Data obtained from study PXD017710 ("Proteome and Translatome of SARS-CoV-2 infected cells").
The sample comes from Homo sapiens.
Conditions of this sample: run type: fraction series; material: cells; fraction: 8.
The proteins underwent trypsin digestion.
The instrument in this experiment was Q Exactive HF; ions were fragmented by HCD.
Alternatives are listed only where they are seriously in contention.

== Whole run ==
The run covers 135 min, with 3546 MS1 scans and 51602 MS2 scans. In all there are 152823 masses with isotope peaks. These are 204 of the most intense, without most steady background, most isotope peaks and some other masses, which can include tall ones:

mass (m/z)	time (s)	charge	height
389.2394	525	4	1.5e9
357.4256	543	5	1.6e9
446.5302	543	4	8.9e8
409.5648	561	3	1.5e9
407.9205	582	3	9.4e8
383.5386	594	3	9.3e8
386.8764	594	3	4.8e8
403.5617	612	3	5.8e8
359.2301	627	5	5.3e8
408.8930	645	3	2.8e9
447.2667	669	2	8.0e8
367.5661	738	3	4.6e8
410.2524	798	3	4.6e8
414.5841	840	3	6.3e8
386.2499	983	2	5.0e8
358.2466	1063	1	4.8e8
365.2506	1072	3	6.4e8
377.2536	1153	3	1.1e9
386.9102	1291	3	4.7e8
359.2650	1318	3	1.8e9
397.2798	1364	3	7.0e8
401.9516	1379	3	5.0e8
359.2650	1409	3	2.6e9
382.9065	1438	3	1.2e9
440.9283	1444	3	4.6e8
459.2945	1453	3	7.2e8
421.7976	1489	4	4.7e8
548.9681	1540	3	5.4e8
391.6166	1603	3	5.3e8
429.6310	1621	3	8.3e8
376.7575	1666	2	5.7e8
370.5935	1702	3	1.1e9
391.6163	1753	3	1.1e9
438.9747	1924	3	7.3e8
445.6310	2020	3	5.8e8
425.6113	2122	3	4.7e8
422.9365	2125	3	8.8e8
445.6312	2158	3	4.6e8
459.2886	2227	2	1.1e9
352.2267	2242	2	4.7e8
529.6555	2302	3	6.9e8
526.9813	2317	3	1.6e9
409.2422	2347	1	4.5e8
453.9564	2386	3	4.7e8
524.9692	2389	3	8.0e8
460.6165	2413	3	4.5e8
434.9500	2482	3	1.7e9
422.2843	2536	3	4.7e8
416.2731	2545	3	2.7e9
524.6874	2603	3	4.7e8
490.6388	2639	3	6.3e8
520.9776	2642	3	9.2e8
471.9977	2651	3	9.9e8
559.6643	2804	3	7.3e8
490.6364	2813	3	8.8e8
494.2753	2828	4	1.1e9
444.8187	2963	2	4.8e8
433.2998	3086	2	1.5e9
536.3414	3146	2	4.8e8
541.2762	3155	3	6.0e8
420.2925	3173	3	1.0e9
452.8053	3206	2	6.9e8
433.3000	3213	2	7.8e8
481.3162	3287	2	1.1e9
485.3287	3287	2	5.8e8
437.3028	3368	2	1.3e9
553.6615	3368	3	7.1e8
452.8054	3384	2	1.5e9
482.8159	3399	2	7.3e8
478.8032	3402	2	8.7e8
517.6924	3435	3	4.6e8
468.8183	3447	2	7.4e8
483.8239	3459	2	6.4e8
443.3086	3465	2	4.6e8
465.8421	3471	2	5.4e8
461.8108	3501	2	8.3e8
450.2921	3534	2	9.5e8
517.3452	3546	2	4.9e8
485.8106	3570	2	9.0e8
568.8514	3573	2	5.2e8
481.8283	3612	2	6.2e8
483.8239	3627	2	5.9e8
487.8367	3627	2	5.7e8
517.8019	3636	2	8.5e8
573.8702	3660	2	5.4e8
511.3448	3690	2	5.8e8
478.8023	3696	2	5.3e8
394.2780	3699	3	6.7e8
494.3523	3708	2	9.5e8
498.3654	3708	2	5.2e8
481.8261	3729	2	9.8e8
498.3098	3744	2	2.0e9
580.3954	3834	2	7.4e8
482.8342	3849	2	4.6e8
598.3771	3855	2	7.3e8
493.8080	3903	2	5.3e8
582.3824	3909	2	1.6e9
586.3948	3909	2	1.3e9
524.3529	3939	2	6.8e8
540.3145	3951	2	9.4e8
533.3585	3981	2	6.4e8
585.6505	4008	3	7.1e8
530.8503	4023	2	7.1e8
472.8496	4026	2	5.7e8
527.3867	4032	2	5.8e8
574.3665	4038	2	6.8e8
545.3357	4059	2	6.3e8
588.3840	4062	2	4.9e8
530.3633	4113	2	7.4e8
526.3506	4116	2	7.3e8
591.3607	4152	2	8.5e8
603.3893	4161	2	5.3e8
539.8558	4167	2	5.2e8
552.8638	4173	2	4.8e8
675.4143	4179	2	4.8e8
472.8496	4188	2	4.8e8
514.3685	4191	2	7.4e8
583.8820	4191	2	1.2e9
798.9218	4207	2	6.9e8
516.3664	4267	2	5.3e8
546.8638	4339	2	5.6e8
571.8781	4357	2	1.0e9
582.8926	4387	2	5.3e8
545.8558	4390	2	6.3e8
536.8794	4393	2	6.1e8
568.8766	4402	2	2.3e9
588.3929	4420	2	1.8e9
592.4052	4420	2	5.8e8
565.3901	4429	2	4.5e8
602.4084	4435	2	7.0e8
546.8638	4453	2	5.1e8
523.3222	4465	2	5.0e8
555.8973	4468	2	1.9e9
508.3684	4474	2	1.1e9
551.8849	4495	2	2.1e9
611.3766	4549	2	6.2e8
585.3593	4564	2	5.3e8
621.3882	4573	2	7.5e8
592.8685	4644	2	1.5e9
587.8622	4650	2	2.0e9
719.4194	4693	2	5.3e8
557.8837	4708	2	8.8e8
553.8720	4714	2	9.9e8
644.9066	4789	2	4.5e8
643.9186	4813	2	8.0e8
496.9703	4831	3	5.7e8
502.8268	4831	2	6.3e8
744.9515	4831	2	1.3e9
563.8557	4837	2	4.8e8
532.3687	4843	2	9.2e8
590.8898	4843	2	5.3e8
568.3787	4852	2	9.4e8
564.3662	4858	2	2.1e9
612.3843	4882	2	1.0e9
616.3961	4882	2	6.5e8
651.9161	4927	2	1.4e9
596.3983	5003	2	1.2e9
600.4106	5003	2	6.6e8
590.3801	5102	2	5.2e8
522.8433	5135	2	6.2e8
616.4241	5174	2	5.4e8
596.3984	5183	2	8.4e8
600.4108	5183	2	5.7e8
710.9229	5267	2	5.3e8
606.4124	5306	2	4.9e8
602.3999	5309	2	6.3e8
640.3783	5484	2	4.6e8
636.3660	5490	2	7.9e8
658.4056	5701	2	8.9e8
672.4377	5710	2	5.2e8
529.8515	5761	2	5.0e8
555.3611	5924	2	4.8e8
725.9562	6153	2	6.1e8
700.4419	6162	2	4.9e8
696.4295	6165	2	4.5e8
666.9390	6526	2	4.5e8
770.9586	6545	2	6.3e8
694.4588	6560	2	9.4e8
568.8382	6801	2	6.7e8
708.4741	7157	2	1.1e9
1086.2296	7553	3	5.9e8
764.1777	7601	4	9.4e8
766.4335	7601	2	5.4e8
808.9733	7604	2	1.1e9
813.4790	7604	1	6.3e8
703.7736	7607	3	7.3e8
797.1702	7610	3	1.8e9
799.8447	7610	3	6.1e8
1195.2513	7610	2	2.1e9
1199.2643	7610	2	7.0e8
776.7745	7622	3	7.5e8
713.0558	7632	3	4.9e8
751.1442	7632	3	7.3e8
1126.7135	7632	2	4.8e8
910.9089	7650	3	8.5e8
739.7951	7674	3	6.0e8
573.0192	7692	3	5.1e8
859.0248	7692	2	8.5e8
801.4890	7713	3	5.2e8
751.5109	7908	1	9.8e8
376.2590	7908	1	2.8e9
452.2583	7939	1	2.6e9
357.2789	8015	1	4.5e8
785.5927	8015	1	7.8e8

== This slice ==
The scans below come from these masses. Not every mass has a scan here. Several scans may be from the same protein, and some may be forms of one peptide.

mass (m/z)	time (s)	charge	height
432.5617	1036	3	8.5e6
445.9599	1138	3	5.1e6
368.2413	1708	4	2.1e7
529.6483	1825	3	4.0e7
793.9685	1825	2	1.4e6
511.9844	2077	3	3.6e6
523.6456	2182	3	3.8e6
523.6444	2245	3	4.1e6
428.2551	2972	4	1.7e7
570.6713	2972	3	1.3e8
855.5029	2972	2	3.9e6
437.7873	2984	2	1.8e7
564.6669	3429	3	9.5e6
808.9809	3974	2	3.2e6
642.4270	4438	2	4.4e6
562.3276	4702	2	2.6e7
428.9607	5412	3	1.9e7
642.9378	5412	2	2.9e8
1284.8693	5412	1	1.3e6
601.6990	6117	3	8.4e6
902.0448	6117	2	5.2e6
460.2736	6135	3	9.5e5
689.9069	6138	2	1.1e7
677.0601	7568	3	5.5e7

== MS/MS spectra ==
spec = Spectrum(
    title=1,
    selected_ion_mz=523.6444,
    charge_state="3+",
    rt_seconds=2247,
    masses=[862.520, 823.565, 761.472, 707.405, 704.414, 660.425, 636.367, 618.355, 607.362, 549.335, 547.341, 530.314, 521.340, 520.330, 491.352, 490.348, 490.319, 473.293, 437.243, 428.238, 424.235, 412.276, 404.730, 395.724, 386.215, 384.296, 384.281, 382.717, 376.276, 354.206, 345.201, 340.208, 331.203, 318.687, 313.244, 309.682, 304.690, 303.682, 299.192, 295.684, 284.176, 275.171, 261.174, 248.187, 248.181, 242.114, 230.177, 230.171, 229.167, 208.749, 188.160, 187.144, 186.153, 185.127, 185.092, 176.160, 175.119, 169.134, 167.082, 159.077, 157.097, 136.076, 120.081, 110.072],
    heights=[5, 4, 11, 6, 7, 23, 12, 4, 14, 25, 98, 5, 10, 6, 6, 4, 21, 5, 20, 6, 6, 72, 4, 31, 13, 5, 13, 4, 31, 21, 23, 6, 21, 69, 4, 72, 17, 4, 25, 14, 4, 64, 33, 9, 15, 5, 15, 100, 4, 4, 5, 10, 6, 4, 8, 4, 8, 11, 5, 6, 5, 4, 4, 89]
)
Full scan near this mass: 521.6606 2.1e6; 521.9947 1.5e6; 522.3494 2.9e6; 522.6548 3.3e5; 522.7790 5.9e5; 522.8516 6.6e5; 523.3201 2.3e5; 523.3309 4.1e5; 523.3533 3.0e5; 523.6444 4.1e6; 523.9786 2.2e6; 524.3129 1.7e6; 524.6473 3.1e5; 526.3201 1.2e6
Sequences that fit:
* [TMT6plex]-S[Dehydrated]LHSATTIGNK[TMT6plex] - 90%
Marked peaks: 110.072 is immonium H | 159.077 is internal-SA | 230.171 is tag ion | 275.171 is b3 2+ | 299.192 is b1 | 309.682 is b4-H2O 2+ | 318.687 is b4 2+ | 345.201 is b5-H2O 2+ | 354.206 is b5 2+ | 376.276 is y1 | 384.281 is a2 | 395.724 is b6-H2O 2+ | 404.730 is b6 2+ | 412.276 is b2 | 473.293 is y2-NH3 | 490.319 is y2 | 521.340 is a3 | 530.314 is y3-NH3 | 547.341 is y3 | 549.335 is b3 | 618.355 is b4-H2O | 636.367 is b4 | 660.425 is y4 | 707.405 is b5 | 761.472 is y5 | 862.520 is y6

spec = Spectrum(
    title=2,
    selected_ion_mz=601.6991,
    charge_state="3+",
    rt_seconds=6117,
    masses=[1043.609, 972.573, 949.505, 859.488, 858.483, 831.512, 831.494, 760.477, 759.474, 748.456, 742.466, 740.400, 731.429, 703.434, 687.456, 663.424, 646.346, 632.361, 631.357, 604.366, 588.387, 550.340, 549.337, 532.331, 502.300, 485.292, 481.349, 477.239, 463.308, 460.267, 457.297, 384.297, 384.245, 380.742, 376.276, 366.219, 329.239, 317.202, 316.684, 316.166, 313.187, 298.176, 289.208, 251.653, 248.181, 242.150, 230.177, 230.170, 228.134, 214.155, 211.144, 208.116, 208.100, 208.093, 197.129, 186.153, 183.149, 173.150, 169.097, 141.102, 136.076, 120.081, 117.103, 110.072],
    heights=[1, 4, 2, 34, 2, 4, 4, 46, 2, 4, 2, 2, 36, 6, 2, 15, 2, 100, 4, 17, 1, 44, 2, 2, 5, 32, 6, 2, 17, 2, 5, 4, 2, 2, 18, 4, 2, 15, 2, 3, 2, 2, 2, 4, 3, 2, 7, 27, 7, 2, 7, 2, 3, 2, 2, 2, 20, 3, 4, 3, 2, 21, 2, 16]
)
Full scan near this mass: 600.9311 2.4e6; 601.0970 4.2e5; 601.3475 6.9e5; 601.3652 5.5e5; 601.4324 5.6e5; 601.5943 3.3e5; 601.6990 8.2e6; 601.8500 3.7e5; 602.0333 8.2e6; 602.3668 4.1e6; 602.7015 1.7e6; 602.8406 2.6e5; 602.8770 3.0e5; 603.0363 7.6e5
Sequences that fit:
* [TMT6plex]-SPAFVQLAPLSSK[TMT6plex] - 99%
Marked peaks: 120.081 is immonium F | 141.102 is internal-PA-CO | 169.097 is internal-PA | 183.149 is internal-PL-CO | 211.144 is internal-PL | 214.155 is internal-QL-CO | 228.134 is internal-VQ | 230.170 is tag ion | 242.150 is internal-QL | 289.208 is a1 | 298.176 is internal-PLS | 313.187 is internal-QLA | 316.166 is internal-PAF | 317.202 is b1 | 376.276 is y1 | 380.742 is y5 2+ | 457.297 is a3 | 463.308 is y2 | 485.292 is b3 | 532.331 is y3-H2O | 550.340 is y3 | 604.366 is a4 | 632.361 is b4 | 663.424 is y4 | 703.434 is a5 | 731.429 is b5 | 742.466 is y5-H2O | 760.477 is y5 | 831.494 is a6 | 831.512 is y6 | 859.488 is b6 | 972.573 is b7 | 1043.609 is b8

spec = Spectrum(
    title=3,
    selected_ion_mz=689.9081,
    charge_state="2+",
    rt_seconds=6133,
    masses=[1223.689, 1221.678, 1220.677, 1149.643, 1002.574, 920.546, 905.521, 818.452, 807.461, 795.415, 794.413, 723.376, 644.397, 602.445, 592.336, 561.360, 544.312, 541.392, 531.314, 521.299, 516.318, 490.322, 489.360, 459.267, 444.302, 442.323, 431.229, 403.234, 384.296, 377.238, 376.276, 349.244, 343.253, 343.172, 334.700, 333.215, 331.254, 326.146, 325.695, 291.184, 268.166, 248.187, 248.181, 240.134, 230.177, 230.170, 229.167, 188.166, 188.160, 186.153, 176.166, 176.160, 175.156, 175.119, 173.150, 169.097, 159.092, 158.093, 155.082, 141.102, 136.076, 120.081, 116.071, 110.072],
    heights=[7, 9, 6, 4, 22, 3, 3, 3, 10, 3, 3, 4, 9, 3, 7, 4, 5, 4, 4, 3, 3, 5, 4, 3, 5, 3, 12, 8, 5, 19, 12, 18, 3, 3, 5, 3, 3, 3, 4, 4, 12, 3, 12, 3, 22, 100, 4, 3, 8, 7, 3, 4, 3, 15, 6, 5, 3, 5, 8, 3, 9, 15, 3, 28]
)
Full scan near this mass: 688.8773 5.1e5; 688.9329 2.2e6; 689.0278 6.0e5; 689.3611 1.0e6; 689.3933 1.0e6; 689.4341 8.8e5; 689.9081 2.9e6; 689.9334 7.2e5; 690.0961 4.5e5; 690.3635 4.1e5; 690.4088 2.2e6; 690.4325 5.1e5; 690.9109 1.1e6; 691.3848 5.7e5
Sequences that fit:
* [TMT6plex]-FPGLYIVGQR - 99%
Marked peaks: 120.081 is immonium F | 136.076 is immonium Y | 158.093 is y1-NH3 | 175.119 is y1 | 230.170 is tag ion | 268.166 is internal-PGL | 343.172 is y3-NH3 | 349.244 is a1 | 377.238 is b1 | 431.229 is internal-PGLY | 459.267 is y4 | 531.314 is b3 | 544.312 is internal-PGLYI | 644.397 is b4 | 807.461 is b5 | 905.521 is y8 | 920.546 is b6 | 1002.574 is y9

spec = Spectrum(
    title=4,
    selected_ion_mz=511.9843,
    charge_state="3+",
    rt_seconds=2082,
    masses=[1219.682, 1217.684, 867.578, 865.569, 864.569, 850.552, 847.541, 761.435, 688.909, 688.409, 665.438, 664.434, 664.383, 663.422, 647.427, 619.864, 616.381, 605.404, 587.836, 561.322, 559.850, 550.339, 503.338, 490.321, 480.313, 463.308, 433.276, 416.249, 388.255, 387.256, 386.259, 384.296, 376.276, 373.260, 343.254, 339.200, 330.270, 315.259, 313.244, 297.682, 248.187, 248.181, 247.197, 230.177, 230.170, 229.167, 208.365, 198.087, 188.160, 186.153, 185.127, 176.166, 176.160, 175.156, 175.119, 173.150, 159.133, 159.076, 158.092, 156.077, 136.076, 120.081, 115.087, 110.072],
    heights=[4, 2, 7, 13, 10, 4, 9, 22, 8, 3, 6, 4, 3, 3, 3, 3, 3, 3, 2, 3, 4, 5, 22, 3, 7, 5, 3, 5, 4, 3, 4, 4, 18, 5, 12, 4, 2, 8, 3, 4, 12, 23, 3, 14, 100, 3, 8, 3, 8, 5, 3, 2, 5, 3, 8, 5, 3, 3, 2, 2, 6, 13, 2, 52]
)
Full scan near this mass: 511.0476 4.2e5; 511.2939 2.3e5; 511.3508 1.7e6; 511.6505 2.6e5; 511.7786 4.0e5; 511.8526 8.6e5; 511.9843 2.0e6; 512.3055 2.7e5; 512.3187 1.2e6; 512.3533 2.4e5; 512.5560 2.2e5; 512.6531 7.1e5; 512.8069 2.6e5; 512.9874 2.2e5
Sequences that fit:
* [TMT6plex]-WK[TMT6plex]PNSSK[TMT6plex] - 90%
Marked peaks: 230.170 is tag ion | 376.276 is y1 | 387.256 is b2 2+ | 388.255 is a1 | 416.249 is b1 | 463.308 is y2 | 550.339 is y3 | 559.850 is y6 2+ | 664.383 is y4 | 761.435 is y5

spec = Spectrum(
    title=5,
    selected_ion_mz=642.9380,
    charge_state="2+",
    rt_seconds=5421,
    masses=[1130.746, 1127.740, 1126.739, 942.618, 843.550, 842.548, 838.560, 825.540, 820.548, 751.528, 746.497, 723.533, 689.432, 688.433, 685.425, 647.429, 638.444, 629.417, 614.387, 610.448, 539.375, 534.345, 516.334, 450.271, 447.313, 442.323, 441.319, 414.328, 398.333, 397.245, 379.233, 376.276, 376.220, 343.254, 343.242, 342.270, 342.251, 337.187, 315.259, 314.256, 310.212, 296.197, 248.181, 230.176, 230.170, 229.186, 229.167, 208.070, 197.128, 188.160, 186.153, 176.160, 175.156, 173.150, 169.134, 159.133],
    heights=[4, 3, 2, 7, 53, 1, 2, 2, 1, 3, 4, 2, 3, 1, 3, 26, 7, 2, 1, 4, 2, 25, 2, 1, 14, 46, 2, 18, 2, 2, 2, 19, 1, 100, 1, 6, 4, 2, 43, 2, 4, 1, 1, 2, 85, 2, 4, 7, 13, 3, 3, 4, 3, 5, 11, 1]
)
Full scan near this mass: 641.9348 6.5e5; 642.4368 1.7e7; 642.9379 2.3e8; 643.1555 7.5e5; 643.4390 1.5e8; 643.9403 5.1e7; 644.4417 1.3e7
Sequences that fit:
* [TMT6plex]-LVPVLSAK[TMT6plex] - 99%
Marked peaks: 169.134 is internal-VP-CO | 197.128 is internal-VP | 230.170 is tag ion | 296.197 is internal-VPV | 310.212 is internal-PVL | 315.259 is a1 | 343.254 is b1 | 376.276 is y1 | 397.245 is internal-PVLS | 414.328 is a2 | 442.323 is b2 | 447.313 is y2 | 516.334 is y3-H2O | 534.345 is y3 | 539.375 is b3 | 610.448 is a4 | 629.417 is y4-H2O | 638.444 is b4 | 647.429 is y4 | 723.533 is a5 | 746.497 is y5 | 751.528 is b5 | 820.548 is b6-H2O | 825.540 is y6-H2O | 838.560 is b6 | 843.550 is y6 | 942.618 is y7

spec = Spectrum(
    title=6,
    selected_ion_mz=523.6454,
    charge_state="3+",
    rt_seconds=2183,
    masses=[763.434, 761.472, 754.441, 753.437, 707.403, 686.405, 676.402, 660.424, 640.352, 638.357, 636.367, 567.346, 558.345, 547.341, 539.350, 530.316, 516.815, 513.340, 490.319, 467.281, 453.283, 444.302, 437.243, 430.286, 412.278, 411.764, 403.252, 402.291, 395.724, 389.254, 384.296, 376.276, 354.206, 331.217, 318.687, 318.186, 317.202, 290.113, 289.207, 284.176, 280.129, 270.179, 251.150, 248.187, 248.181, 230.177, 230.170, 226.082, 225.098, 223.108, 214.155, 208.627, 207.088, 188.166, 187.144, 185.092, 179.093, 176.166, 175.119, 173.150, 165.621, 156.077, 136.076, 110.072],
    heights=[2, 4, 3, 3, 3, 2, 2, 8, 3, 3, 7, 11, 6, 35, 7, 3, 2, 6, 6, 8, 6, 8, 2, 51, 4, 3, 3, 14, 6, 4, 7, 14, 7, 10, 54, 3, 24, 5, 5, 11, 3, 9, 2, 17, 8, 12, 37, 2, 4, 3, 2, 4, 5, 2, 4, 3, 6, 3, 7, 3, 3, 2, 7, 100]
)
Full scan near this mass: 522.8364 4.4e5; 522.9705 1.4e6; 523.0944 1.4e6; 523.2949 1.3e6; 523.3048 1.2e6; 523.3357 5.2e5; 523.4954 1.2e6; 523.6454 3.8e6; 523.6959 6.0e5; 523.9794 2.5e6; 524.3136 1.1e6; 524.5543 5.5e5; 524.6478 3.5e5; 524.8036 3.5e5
Same precursor as scan 1. A modification may sit on another residue here, which would move the fragments between the two sites. The peaks in common include that scan's b4 2+, b5, b5 2+, y1, y2, y3, y4 and y5.
Sequences that fit:
* [TMT6plex]-SLHS[Dehydrated]ATTIGNK[TMT6plex] - 90%
Marked peaks: 110.072 is immonium H | 179.093 is internal-HS[Dehydrated]-CO | 207.088 is internal-HS[Dehydrated] | 230.170 is tag ion | 251.150 is internal-LH | 284.176 is b3 2+ | 289.207 is a1 | 317.202 is b1 | 318.687 is b4 2+ | 354.206 is b5 2+ | 376.276 is y1 | 395.724 is b6-H2O 2+ | 402.291 is a2 | 412.278 is b2-H2O | 430.286 is b2 | 467.281 is y7 2+ | 490.319 is y2 | 530.316 is y3-NH3 | 539.350 is a3 | 547.341 is y3 | 567.346 is b3 | 636.367 is b4 | 660.424 is y4 | 707.403 is b5 | 761.472 is y5

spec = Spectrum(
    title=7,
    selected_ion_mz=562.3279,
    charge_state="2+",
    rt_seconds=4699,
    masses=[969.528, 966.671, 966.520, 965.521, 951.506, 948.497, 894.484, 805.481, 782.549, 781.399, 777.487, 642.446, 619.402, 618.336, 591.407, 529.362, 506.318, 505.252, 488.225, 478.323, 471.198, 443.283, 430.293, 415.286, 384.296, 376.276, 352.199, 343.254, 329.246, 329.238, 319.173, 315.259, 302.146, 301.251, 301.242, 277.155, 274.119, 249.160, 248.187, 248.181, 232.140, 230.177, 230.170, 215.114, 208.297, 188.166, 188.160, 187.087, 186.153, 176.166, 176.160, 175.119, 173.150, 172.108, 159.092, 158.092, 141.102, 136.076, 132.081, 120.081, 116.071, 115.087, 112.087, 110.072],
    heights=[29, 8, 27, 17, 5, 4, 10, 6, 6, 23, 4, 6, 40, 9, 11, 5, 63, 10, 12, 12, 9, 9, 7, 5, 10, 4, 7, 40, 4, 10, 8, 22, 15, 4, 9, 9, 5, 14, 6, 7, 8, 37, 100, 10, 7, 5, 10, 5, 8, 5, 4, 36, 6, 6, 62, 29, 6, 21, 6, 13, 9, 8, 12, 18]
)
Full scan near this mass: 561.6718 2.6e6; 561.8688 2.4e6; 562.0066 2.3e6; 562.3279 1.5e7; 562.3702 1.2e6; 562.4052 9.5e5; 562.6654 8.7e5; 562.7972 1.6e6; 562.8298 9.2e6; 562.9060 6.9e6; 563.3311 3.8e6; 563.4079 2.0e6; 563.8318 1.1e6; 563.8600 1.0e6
Sequences that fit:
* [TMT6plex]-LYIWSGR - 99%
Marked peaks: 112.087 is immonium R-NH3 | 136.076 is immonium Y | 158.092 is y1-NH3 | 159.092 is immonium W | 175.119 is y1 | 215.114 is y2-NH3 | 230.170 is tag ion | 232.140 is y2 | 249.160 is internal-YI-CO | 274.119 is internal-WS | 277.155 is internal-YI | 302.146 is y3-NH3 | 315.259 is a1 | 319.173 is y3 | 343.254 is b1 | 478.323 is a2 | 488.225 is y4-NH3 | 505.252 is y4 | 506.318 is b2 | 591.407 is a3 | 618.336 is y5 | 619.402 is b3 | 777.487 is a4 | 781.399 is y6 | 805.481 is b4

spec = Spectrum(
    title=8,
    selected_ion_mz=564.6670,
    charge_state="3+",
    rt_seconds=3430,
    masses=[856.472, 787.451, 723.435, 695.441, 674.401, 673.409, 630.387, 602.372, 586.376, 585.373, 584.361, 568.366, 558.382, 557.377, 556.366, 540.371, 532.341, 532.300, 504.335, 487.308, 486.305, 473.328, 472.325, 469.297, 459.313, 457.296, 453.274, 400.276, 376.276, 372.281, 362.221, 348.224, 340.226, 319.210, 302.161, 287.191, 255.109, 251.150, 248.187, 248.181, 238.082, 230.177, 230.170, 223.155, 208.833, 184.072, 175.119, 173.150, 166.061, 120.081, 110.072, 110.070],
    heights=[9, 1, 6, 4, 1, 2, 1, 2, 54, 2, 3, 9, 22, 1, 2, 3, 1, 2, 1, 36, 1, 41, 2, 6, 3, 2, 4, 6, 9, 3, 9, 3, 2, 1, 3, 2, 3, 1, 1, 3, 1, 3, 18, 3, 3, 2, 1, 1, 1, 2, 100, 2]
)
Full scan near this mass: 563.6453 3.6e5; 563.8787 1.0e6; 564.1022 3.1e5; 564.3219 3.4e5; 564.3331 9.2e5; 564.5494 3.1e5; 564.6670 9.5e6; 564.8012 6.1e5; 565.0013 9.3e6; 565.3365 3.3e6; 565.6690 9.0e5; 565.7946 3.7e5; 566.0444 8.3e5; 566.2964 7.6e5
Sequences that fit:
* [TMT6plex]-GISVHIS[Dehydrated]NAEPK[TMT6plex] - 90%
Marked peaks: 110.072 is immonium H | 166.061 is internal-S[Dehydrated]N-H2O | 184.072 is internal-S[Dehydrated]N | 223.155 is internal-HI-CO | 230.170 is tag ion | 251.150 is internal-HI | 255.109 is internal-S[Dehydrated]NA | 287.191 is b1 | 362.221 is b5 2+ | 372.281 is a2 | 376.276 is y1 | 400.276 is b2 | 453.274 is b7 2+ | 459.313 is a3 | 469.297 is b3-H2O | 473.328 is y2 | 487.308 is b3 | 558.382 is a4 | 568.366 is b4-H2O | 584.361 is y3-H2O | 586.376 is b4 | 602.372 is y3 | 673.409 is y4 | 695.441 is a5 | 723.435 is b5 | 787.451 is y5 | 856.472 is y6

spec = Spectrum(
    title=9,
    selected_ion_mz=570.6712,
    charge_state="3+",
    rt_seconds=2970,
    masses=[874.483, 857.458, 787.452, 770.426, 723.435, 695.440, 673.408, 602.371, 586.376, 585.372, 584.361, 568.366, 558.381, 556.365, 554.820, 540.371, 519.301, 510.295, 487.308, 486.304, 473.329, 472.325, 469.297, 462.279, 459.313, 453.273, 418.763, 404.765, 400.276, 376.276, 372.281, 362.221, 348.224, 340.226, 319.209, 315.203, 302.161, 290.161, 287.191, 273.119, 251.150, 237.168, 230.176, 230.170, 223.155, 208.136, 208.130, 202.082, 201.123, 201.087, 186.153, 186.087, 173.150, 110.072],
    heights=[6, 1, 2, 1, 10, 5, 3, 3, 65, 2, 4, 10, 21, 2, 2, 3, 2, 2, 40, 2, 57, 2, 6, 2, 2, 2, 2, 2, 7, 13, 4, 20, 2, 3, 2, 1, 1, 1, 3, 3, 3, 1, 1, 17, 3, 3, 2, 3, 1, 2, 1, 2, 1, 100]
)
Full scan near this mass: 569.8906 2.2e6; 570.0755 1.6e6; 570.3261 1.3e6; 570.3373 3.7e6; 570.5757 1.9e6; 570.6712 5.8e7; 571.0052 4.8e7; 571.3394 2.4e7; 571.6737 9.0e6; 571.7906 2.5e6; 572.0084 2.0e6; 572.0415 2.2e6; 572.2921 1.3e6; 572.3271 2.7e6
Against scan 8, the neutral mass is about 18.01 Da heavier. Shared peaks include that scan's b4, b5, b5 2+, y1, y2, y3, y4 and y5. Moved by the same mass, divided by the ion's charge: scan 8's b7 2+ to 462.279, y6 to 874.483.
Sequences that fit:
* [TMT6plex]-GISVHISNAEPK[TMT6plex] - 99%
Marked peaks: 110.072 is immonium H | 186.087 is internal-NA | 201.087 is internal-AE | 201.123 is internal-IS | 202.082 is internal-SN | 223.155 is internal-HI-CO | 230.170 is tag ion | 237.168 is y2 2+ | 251.150 is internal-HI | 273.119 is internal-SNA | 287.191 is b1 | 362.221 is b5 2+ | 372.281 is a2 | 376.276 is y1 | 400.276 is b2 | 418.763 is b6 2+ | 453.273 is b7-H2O 2+ | 459.313 is a3 | 462.279 is b7 2+ | 469.297 is b3-H2O | 473.329 is y2 | 487.308 is b3 | 510.295 is b8-H2O 2+ | 519.301 is b8 2+ | 554.820 is b9 2+ | 558.381 is a4 | 568.366 is b4-H2O | 584.361 is y3-H2O | 586.376 is b4 | 602.371 is y3 | 673.408 is y4 | 695.440 is a5 | 723.435 is b5 | 770.426 is y5-NH3 | 787.452 is y5 | 857.458 is y6-NH3 | 874.483 is y6

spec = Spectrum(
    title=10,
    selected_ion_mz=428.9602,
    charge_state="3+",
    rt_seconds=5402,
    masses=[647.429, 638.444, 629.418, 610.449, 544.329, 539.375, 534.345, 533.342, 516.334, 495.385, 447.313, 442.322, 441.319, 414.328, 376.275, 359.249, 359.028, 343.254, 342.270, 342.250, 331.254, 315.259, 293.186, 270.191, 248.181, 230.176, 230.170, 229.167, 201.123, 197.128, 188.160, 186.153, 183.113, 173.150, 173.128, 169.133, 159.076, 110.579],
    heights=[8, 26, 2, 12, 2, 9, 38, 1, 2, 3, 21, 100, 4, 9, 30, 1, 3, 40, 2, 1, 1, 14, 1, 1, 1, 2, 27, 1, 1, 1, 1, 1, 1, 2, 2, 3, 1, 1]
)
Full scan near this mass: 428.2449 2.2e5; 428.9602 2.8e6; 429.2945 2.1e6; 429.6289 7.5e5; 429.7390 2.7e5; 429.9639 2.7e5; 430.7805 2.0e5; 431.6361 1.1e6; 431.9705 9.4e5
Same neutral mass as scan 5, in a different charge state and at about the same time. The peaks in common include that scan's b1, b2, b3, b4, y1, y2, y3 and y4.
Sequences that fit:
* [TMT6plex]-LVPVLSAK[TMT6plex] - 99%
Marked peaks: 159.076 is internal-SA | 169.133 is internal-VP-CO | 173.128 is internal-LS-CO | 183.113 is internal-LS-H2O | 197.128 is internal-VP | 201.123 is internal-LS | 230.170 is tag ion | 315.259 is a1 | 343.254 is b1 | 359.249 is y1-NH3 | 376.275 is y1 | 414.328 is a2 | 442.322 is b2 | 447.313 is y2 | 516.334 is y3-H2O | 534.345 is y3 | 539.375 is b3 | 610.449 is a4 | 629.418 is y4-H2O | 638.444 is b4 | 647.429 is y4

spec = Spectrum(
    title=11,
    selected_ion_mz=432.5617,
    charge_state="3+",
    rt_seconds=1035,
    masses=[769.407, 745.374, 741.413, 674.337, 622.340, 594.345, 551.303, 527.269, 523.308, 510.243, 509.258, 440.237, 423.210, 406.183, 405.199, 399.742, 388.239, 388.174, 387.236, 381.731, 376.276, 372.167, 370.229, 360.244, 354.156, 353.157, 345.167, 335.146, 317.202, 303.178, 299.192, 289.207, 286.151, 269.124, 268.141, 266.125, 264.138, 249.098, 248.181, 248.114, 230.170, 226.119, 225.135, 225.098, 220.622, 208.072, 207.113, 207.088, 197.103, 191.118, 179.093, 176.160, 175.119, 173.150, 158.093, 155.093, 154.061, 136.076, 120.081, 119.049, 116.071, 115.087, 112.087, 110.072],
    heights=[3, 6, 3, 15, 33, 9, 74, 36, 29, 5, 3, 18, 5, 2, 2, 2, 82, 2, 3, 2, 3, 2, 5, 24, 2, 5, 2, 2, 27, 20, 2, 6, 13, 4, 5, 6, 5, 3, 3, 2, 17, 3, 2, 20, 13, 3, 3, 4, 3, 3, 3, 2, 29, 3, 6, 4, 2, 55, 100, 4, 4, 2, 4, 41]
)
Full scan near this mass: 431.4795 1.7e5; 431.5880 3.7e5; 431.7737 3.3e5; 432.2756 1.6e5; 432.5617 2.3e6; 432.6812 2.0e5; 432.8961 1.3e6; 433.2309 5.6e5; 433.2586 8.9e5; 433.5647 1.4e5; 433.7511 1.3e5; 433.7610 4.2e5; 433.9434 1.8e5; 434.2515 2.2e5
Sequences that fit:
* [TMT6plex]-SAYAFSHQR - 99%
Marked peaks: 110.072 is immonium H | 112.087 is immonium R-NH3 | 120.081 is immonium F | 136.076 is immonium Y | 158.093 is y1-NH3 | 175.119 is y1 | 197.103 is internal-SH-CO | 207.088 is internal-SH-H2O | 220.622 is y3 2+ | 225.098 is internal-SH | 230.170 is tag ion | 264.138 is y4 2+ | 266.125 is internal-HQ | 286.151 is y2-NH3 | 289.207 is a1 | 303.178 is y2 | 317.202 is b1 | 335.146 is internal-SHQ-H2O | 353.157 is internal-SHQ | 354.156 is internal-FSH-H2O | 360.244 is a2 | 370.229 is b2-H2O | 372.167 is internal-FSH | 388.239 is b2 | 423.210 is y3-NH3 | 440.237 is y3 | 509.258 is y4-H2O | 510.243 is y4-NH3 | 523.308 is a3 | 527.269 is y4 | 551.303 is b3 | 594.345 is a4 | 622.340 is b4 | 674.337 is y5 | 741.413 is a5 | 745.374 is y6 | 769.407 is b5

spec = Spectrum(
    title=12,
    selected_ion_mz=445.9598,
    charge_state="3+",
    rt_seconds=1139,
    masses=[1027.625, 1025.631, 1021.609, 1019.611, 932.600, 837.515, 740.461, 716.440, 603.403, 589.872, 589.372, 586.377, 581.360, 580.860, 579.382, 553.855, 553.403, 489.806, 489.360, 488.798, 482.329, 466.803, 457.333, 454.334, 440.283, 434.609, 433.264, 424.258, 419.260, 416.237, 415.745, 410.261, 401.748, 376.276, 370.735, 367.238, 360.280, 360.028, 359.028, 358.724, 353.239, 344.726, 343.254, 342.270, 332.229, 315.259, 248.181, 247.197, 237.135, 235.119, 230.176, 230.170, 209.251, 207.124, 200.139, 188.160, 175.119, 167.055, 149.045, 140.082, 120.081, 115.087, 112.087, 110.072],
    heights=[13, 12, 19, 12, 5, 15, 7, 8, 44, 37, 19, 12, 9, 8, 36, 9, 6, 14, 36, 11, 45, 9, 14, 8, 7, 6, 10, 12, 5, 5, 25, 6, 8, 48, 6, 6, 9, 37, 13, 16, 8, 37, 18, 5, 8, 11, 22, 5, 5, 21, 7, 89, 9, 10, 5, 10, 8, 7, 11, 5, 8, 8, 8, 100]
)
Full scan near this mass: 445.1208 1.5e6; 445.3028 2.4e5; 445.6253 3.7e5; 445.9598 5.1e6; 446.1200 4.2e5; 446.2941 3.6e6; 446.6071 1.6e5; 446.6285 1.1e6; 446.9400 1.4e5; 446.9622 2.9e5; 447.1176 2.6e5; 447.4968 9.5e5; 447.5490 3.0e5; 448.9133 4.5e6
Sequences that fit:
* [TMT6plex]-IRPHNLK[TMT6plex] - 99%
Marked peaks: 110.072 is immonium H | 112.087 is immonium R-NH3 | 207.124 is internal-PH-CO | 230.170 is tag ion | 235.119 is internal-PH | 315.259 is a1 | 343.254 is b1 | 358.724 is b4-NH3 2+ | 367.238 is b4 2+ | 370.735 is y4 2+ | 376.276 is y1 | 415.745 is b5-NH3 2+ | 419.260 is y5 2+ | 424.258 is b5 2+ | 440.283 is precursor-NH3 3+ | 482.329 is b2-NH3 | 488.798 is y6-NH3 2+ | 489.360 is y2 | 579.382 is b3-NH3 | 586.377 is y3-NH3 | 603.403 is y3 | 716.440 is b4-NH3 | 740.461 is y4 | 837.515 is y5

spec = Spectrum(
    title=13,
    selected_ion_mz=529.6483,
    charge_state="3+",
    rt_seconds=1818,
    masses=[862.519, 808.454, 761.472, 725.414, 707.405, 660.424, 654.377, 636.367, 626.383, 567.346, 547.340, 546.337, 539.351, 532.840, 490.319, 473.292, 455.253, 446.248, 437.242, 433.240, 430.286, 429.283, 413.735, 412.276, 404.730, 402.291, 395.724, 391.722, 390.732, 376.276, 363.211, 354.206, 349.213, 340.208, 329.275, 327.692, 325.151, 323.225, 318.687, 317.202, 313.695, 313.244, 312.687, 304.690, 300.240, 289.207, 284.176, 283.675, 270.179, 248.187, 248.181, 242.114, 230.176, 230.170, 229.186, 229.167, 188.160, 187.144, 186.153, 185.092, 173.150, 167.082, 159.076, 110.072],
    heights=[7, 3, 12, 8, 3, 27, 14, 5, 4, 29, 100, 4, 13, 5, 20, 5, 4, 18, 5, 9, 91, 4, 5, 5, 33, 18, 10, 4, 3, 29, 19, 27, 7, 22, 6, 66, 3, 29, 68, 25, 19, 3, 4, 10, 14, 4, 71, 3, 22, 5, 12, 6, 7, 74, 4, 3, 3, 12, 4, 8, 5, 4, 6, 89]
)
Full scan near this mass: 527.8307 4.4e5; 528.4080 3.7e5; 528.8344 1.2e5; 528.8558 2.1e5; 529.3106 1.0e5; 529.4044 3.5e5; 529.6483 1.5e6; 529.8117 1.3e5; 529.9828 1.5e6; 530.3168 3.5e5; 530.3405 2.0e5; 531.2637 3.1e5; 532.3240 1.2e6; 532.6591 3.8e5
Compared with scan 6, this peptide measures about 18.01 Da heavier. Recurring here: scan 6's b2, b3, b3 2+, y1, y2, y3, y4 and y5. Moved by the same mass, divided by the ion's charge: scan 6's b4 to 654.377, b4 2+ to 327.692, b5 to 725.414, b5 2+ to 363.211.
Sequences that fit:
* [TMT6plex]-SLHSATTIGNK[TMT6plex] - 99%
Marked peaks: 110.072 is immonium H | 159.076 is internal-SA | 230.170 is tag ion | 284.176 is b3 2+ | 289.207 is a1 | 317.202 is b1 | 318.687 is b4-H2O 2+ | 327.692 is b4 2+ | 354.206 is b5-H2O 2+ | 363.211 is b5 2+ | 376.276 is y1 | 402.291 is a2 | 404.730 is b6-H2O 2+ | 412.276 is b2-H2O | 413.735 is b6 2+ | 430.286 is b2 | 455.253 is b7-H2O 2+ | 473.292 is y2-NH3 | 490.319 is y2 | 539.351 is a3 | 547.340 is y3 | 567.346 is b3 | 626.383 is a4 | 636.367 is b4-H2O | 654.377 is b4 | 660.424 is y4 | 707.405 is b5-H2O | 725.414 is b5 | 761.472 is y5 | 808.454 is b6-H2O | 862.519 is y6

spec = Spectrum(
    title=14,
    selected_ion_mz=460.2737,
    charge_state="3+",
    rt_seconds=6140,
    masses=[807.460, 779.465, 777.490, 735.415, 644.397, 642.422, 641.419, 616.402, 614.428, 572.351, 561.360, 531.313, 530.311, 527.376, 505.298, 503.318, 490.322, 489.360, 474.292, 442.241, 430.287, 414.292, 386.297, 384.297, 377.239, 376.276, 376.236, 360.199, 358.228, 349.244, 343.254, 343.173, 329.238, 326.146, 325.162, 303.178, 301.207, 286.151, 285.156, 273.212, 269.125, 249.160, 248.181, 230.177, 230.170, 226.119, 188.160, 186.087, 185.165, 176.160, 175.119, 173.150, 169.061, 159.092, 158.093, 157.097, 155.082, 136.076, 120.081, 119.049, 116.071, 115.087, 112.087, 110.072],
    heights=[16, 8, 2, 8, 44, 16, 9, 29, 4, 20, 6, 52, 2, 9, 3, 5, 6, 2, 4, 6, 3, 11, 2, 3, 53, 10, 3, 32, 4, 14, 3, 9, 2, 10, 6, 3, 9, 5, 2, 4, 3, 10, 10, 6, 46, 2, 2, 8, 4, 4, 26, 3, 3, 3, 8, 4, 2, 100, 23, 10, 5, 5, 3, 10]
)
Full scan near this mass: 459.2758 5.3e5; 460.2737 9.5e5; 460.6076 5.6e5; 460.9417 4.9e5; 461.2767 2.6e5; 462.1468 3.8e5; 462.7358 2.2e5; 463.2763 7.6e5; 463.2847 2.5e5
Same neutral mass as scan 3, at another charge and at about the same time. Shared peaks include that scan's b1, b3, b4, b5 and y1.
Sequences that fit:
* [TMT6plex]-FPGLYIVGQR - 99%
Marked peaks: 112.087 is immonium R-NH3 | 120.081 is immonium F | 136.076 is immonium Y | 155.082 is internal-PG | 157.097 is internal-VG | 158.093 is y1-NH3 | 175.119 is y1 | 186.087 is internal-GQ | 230.170 is tag ion | 285.156 is internal-VGQ | 286.151 is y2-NH3 | 303.178 is y2 | 343.173 is y3-NH3 | 349.244 is a1 | 360.199 is y3 | 377.239 is b1 | 442.241 is y4-NH3 | 474.292 is b2 | 503.318 is a3 | 531.313 is b3 | 572.351 is y5 | 616.402 is a4 | 644.397 is b4 | 735.415 is y6 | 779.465 is a5 | 807.460 is b5

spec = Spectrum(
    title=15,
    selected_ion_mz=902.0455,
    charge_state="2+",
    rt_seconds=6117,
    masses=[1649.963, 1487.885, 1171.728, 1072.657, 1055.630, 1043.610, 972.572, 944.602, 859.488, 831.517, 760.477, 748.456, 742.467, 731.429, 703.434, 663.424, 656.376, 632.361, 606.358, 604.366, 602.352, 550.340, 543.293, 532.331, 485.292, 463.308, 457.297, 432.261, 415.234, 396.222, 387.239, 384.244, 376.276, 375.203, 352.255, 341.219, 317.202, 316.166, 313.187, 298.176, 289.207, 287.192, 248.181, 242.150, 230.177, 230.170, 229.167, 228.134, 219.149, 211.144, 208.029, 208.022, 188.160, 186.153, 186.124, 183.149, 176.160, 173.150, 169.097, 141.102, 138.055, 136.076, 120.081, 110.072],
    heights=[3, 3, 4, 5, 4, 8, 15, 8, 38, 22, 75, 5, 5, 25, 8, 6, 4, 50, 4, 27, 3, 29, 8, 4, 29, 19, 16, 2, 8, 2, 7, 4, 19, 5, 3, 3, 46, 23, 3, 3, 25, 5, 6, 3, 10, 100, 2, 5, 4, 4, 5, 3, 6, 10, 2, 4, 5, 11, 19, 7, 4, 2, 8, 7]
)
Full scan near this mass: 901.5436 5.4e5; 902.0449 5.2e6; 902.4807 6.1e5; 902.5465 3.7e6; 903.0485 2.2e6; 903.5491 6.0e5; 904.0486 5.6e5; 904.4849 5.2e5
Same neutral mass as scan 2, at another charge and at about the same time. The peaks in common include that scan's b7, b8, y1, y2, y3, y4, y5 and y6.
Sequences that fit:
* [TMT6plex]-SPAFVQLAPLSSK[TMT6plex] - 99%
Marked peaks: 120.081 is immonium F | 141.102 is internal-PA-CO | 169.097 is internal-PA | 183.149 is internal-PL-CO | 211.144 is internal-PL | 228.134 is internal-VQ | 230.170 is tag ion | 242.150 is internal-QL | 289.207 is a1 | 298.176 is internal-PLS | 313.187 is internal-QLA | 316.166 is internal-PAF | 317.202 is b1 | 341.219 is internal-VQL | 375.203 is internal-FVQ | 376.276 is y1 | 415.234 is internal-PAFV | 457.297 is a3 | 463.308 is y2 | 485.292 is b3 | 532.331 is y3-H2O | 543.293 is internal-PAFVQ | 550.340 is y3 | 604.366 is a4 | 632.361 is b4 | 656.376 is internal-PAFVQL | 663.424 is y4 | 703.434 is a5 | 731.429 is b5 | 742.467 is y5-H2O | 760.477 is y5 | 831.517 is y6 | 859.488 is b6 | 944.602 is y7 | 972.572 is b7 | 1043.610 is b8 | 1055.630 is y8-NH3 | 1072.657 is y8 | 1171.728 is y9

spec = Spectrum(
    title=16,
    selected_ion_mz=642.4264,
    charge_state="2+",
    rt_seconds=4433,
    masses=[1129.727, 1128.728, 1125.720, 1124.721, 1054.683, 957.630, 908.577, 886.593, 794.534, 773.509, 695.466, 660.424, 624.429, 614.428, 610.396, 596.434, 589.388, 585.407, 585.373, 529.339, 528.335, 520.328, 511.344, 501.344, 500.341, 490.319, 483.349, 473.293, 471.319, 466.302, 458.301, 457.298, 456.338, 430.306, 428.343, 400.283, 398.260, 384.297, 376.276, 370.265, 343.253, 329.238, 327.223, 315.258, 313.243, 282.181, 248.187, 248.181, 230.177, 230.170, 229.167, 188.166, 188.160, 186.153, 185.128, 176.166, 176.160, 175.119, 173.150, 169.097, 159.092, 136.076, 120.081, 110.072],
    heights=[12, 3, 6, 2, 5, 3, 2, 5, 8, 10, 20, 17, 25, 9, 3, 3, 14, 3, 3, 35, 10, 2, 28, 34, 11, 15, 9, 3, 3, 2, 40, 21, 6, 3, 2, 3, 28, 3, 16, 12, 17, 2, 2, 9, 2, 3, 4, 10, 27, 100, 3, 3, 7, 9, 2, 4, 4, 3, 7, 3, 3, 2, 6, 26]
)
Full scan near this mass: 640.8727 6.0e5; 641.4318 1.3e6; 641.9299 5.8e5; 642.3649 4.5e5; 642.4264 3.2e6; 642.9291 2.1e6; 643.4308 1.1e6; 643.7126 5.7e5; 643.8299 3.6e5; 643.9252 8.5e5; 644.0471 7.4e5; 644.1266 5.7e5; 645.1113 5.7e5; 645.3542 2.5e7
Sequences that fit:
* [TMT6plex]-PALLAVNK[TMT6plex] - 99%
Marked peaks: 230.170 is tag ion | 327.223 is b1 | 370.265 is a2 | 376.276 is y1 | 398.260 is b2 | 473.293 is y2-NH3 | 483.349 is a3 | 490.319 is y2 | 511.344 is b3 | 589.388 is y3 | 596.434 is a4 | 624.429 is b4 | 660.424 is y4 | 695.466 is b5 | 773.509 is y5 | 794.534 is b6 | 886.593 is y6 | 908.577 is b7 | 957.630 is y7

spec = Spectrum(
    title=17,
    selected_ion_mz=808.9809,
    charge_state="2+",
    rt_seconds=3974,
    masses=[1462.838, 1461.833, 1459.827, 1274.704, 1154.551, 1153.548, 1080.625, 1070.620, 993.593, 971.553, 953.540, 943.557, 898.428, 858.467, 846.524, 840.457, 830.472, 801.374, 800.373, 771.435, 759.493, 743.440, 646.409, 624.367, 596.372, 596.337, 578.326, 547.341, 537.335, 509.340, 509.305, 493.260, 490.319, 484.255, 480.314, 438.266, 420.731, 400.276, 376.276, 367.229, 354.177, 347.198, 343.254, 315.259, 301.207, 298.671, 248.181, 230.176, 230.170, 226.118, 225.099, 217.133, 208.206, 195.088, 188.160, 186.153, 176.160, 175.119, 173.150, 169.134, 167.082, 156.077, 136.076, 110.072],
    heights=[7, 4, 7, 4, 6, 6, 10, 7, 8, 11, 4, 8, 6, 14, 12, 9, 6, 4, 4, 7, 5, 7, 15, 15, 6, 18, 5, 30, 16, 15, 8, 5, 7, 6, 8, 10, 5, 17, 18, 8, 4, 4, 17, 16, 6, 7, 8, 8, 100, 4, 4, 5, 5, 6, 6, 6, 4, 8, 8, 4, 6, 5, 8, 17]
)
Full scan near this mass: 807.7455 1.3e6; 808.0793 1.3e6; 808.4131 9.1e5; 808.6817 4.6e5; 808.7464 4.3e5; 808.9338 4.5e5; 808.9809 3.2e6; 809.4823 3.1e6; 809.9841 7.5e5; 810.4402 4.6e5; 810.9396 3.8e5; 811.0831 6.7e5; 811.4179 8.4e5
Sequences that fit:
* [TMT6plex]-LGHSFSLVGNK[TMT6plex] - 99%
Marked peaks: 110.072 is immonium H | 195.088 is internal-GH | 225.099 is internal-HS | 230.170 is tag ion | 315.259 is a1 | 343.254 is b1 | 376.276 is y1 | 400.276 is b2 | 420.731 is b6-H2O 2+ | 490.319 is y2 | 509.340 is a3 | 537.335 is b3 | 547.341 is y3 | 596.372 is a4 | 624.367 is b4 | 646.409 is y4 | 743.440 is a5 | 759.493 is y5 | 771.435 is b5 | 830.472 is a6 | 840.457 is b6-H2O | 846.524 is y6 | 858.467 is b6 | 943.557 is a7 | 953.540 is b7-H2O | 971.553 is b7 | 993.593 is y7 | 1070.620 is b8 | 1080.625 is y8 | 1274.704 is y10

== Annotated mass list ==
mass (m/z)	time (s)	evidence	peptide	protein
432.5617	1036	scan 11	[TMT6plex]-SAYAFSHQR	ATP8B1
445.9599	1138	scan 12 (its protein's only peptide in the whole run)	[TMT6plex]-IRPHNLK[TMT6plex]	GNL2 (rests on one peptide)
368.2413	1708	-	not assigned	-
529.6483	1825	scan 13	[TMT6plex]-SLHSATTIGNK[TMT6plex]	HCFC1
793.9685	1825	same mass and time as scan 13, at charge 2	[TMT6plex]-SLHSATTIGNK[TMT6plex]	HCFC1
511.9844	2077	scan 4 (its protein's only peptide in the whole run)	[TMT6plex]-WK[TMT6plex]PNSSK[TMT6plex]	CDCA3 (rests on one peptide)
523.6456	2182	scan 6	[TMT6plex]-SLHS[Dehydrated]ATTIGNK[TMT6plex]	HCFC1
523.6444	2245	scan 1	[TMT6plex]-S[Dehydrated]LHSATTIGNK[TMT6plex]	HCFC1
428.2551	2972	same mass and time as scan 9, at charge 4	[TMT6plex]-GISVHISNAEPK[TMT6plex]	TARDBP
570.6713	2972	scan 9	[TMT6plex]-GISVHISNAEPK[TMT6plex]	TARDBP
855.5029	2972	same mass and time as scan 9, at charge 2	[TMT6plex]-GISVHISNAEPK[TMT6plex]	TARDBP
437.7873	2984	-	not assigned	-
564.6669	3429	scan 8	[TMT6plex]-GISVHIS[Dehydrated]NAEPK[TMT6plex]	TARDBP
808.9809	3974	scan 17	[TMT6plex]-LGHSFSLVGNK[TMT6plex]	HCFC1
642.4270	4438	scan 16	[TMT6plex]-PALLAVNK[TMT6plex]	GTPBP10
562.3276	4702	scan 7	[TMT6plex]-LYIWSGR	HCFC1
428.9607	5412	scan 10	[TMT6plex]-LVPVLSAK[TMT6plex]	TALDO1
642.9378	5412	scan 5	[TMT6plex]-LVPVLSAK[TMT6plex]	TALDO1
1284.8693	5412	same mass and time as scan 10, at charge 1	[TMT6plex]-LVPVLSAK[TMT6plex]	TALDO1
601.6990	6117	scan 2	[TMT6plex]-SPAFVQLAPLSSK[TMT6plex]	HCFC1
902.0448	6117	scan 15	[TMT6plex]-SPAFVQLAPLSSK[TMT6plex]	HCFC1
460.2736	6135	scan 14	[TMT6plex]-FPGLYIVGQR	ATP8B1
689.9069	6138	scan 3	[TMT6plex]-FPGLYIVGQR	ATP8B1
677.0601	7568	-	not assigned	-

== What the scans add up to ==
- Scans 1, 2, 6, 7, 13, 15 and 17: 4 peptides of Host cell factor 1 (HCFC1, P51610). These scans cover residues 138-148, 256-266, 334-340 and 1205-1217 of its 2035 residues.
- Scans 3, 11 and 14: 2 peptides of Phospholipid-transporting ATPase IC (ATP8B1, O43520). These scans cover residues 1015-1024 and 1207-1215 of its 1251 residues.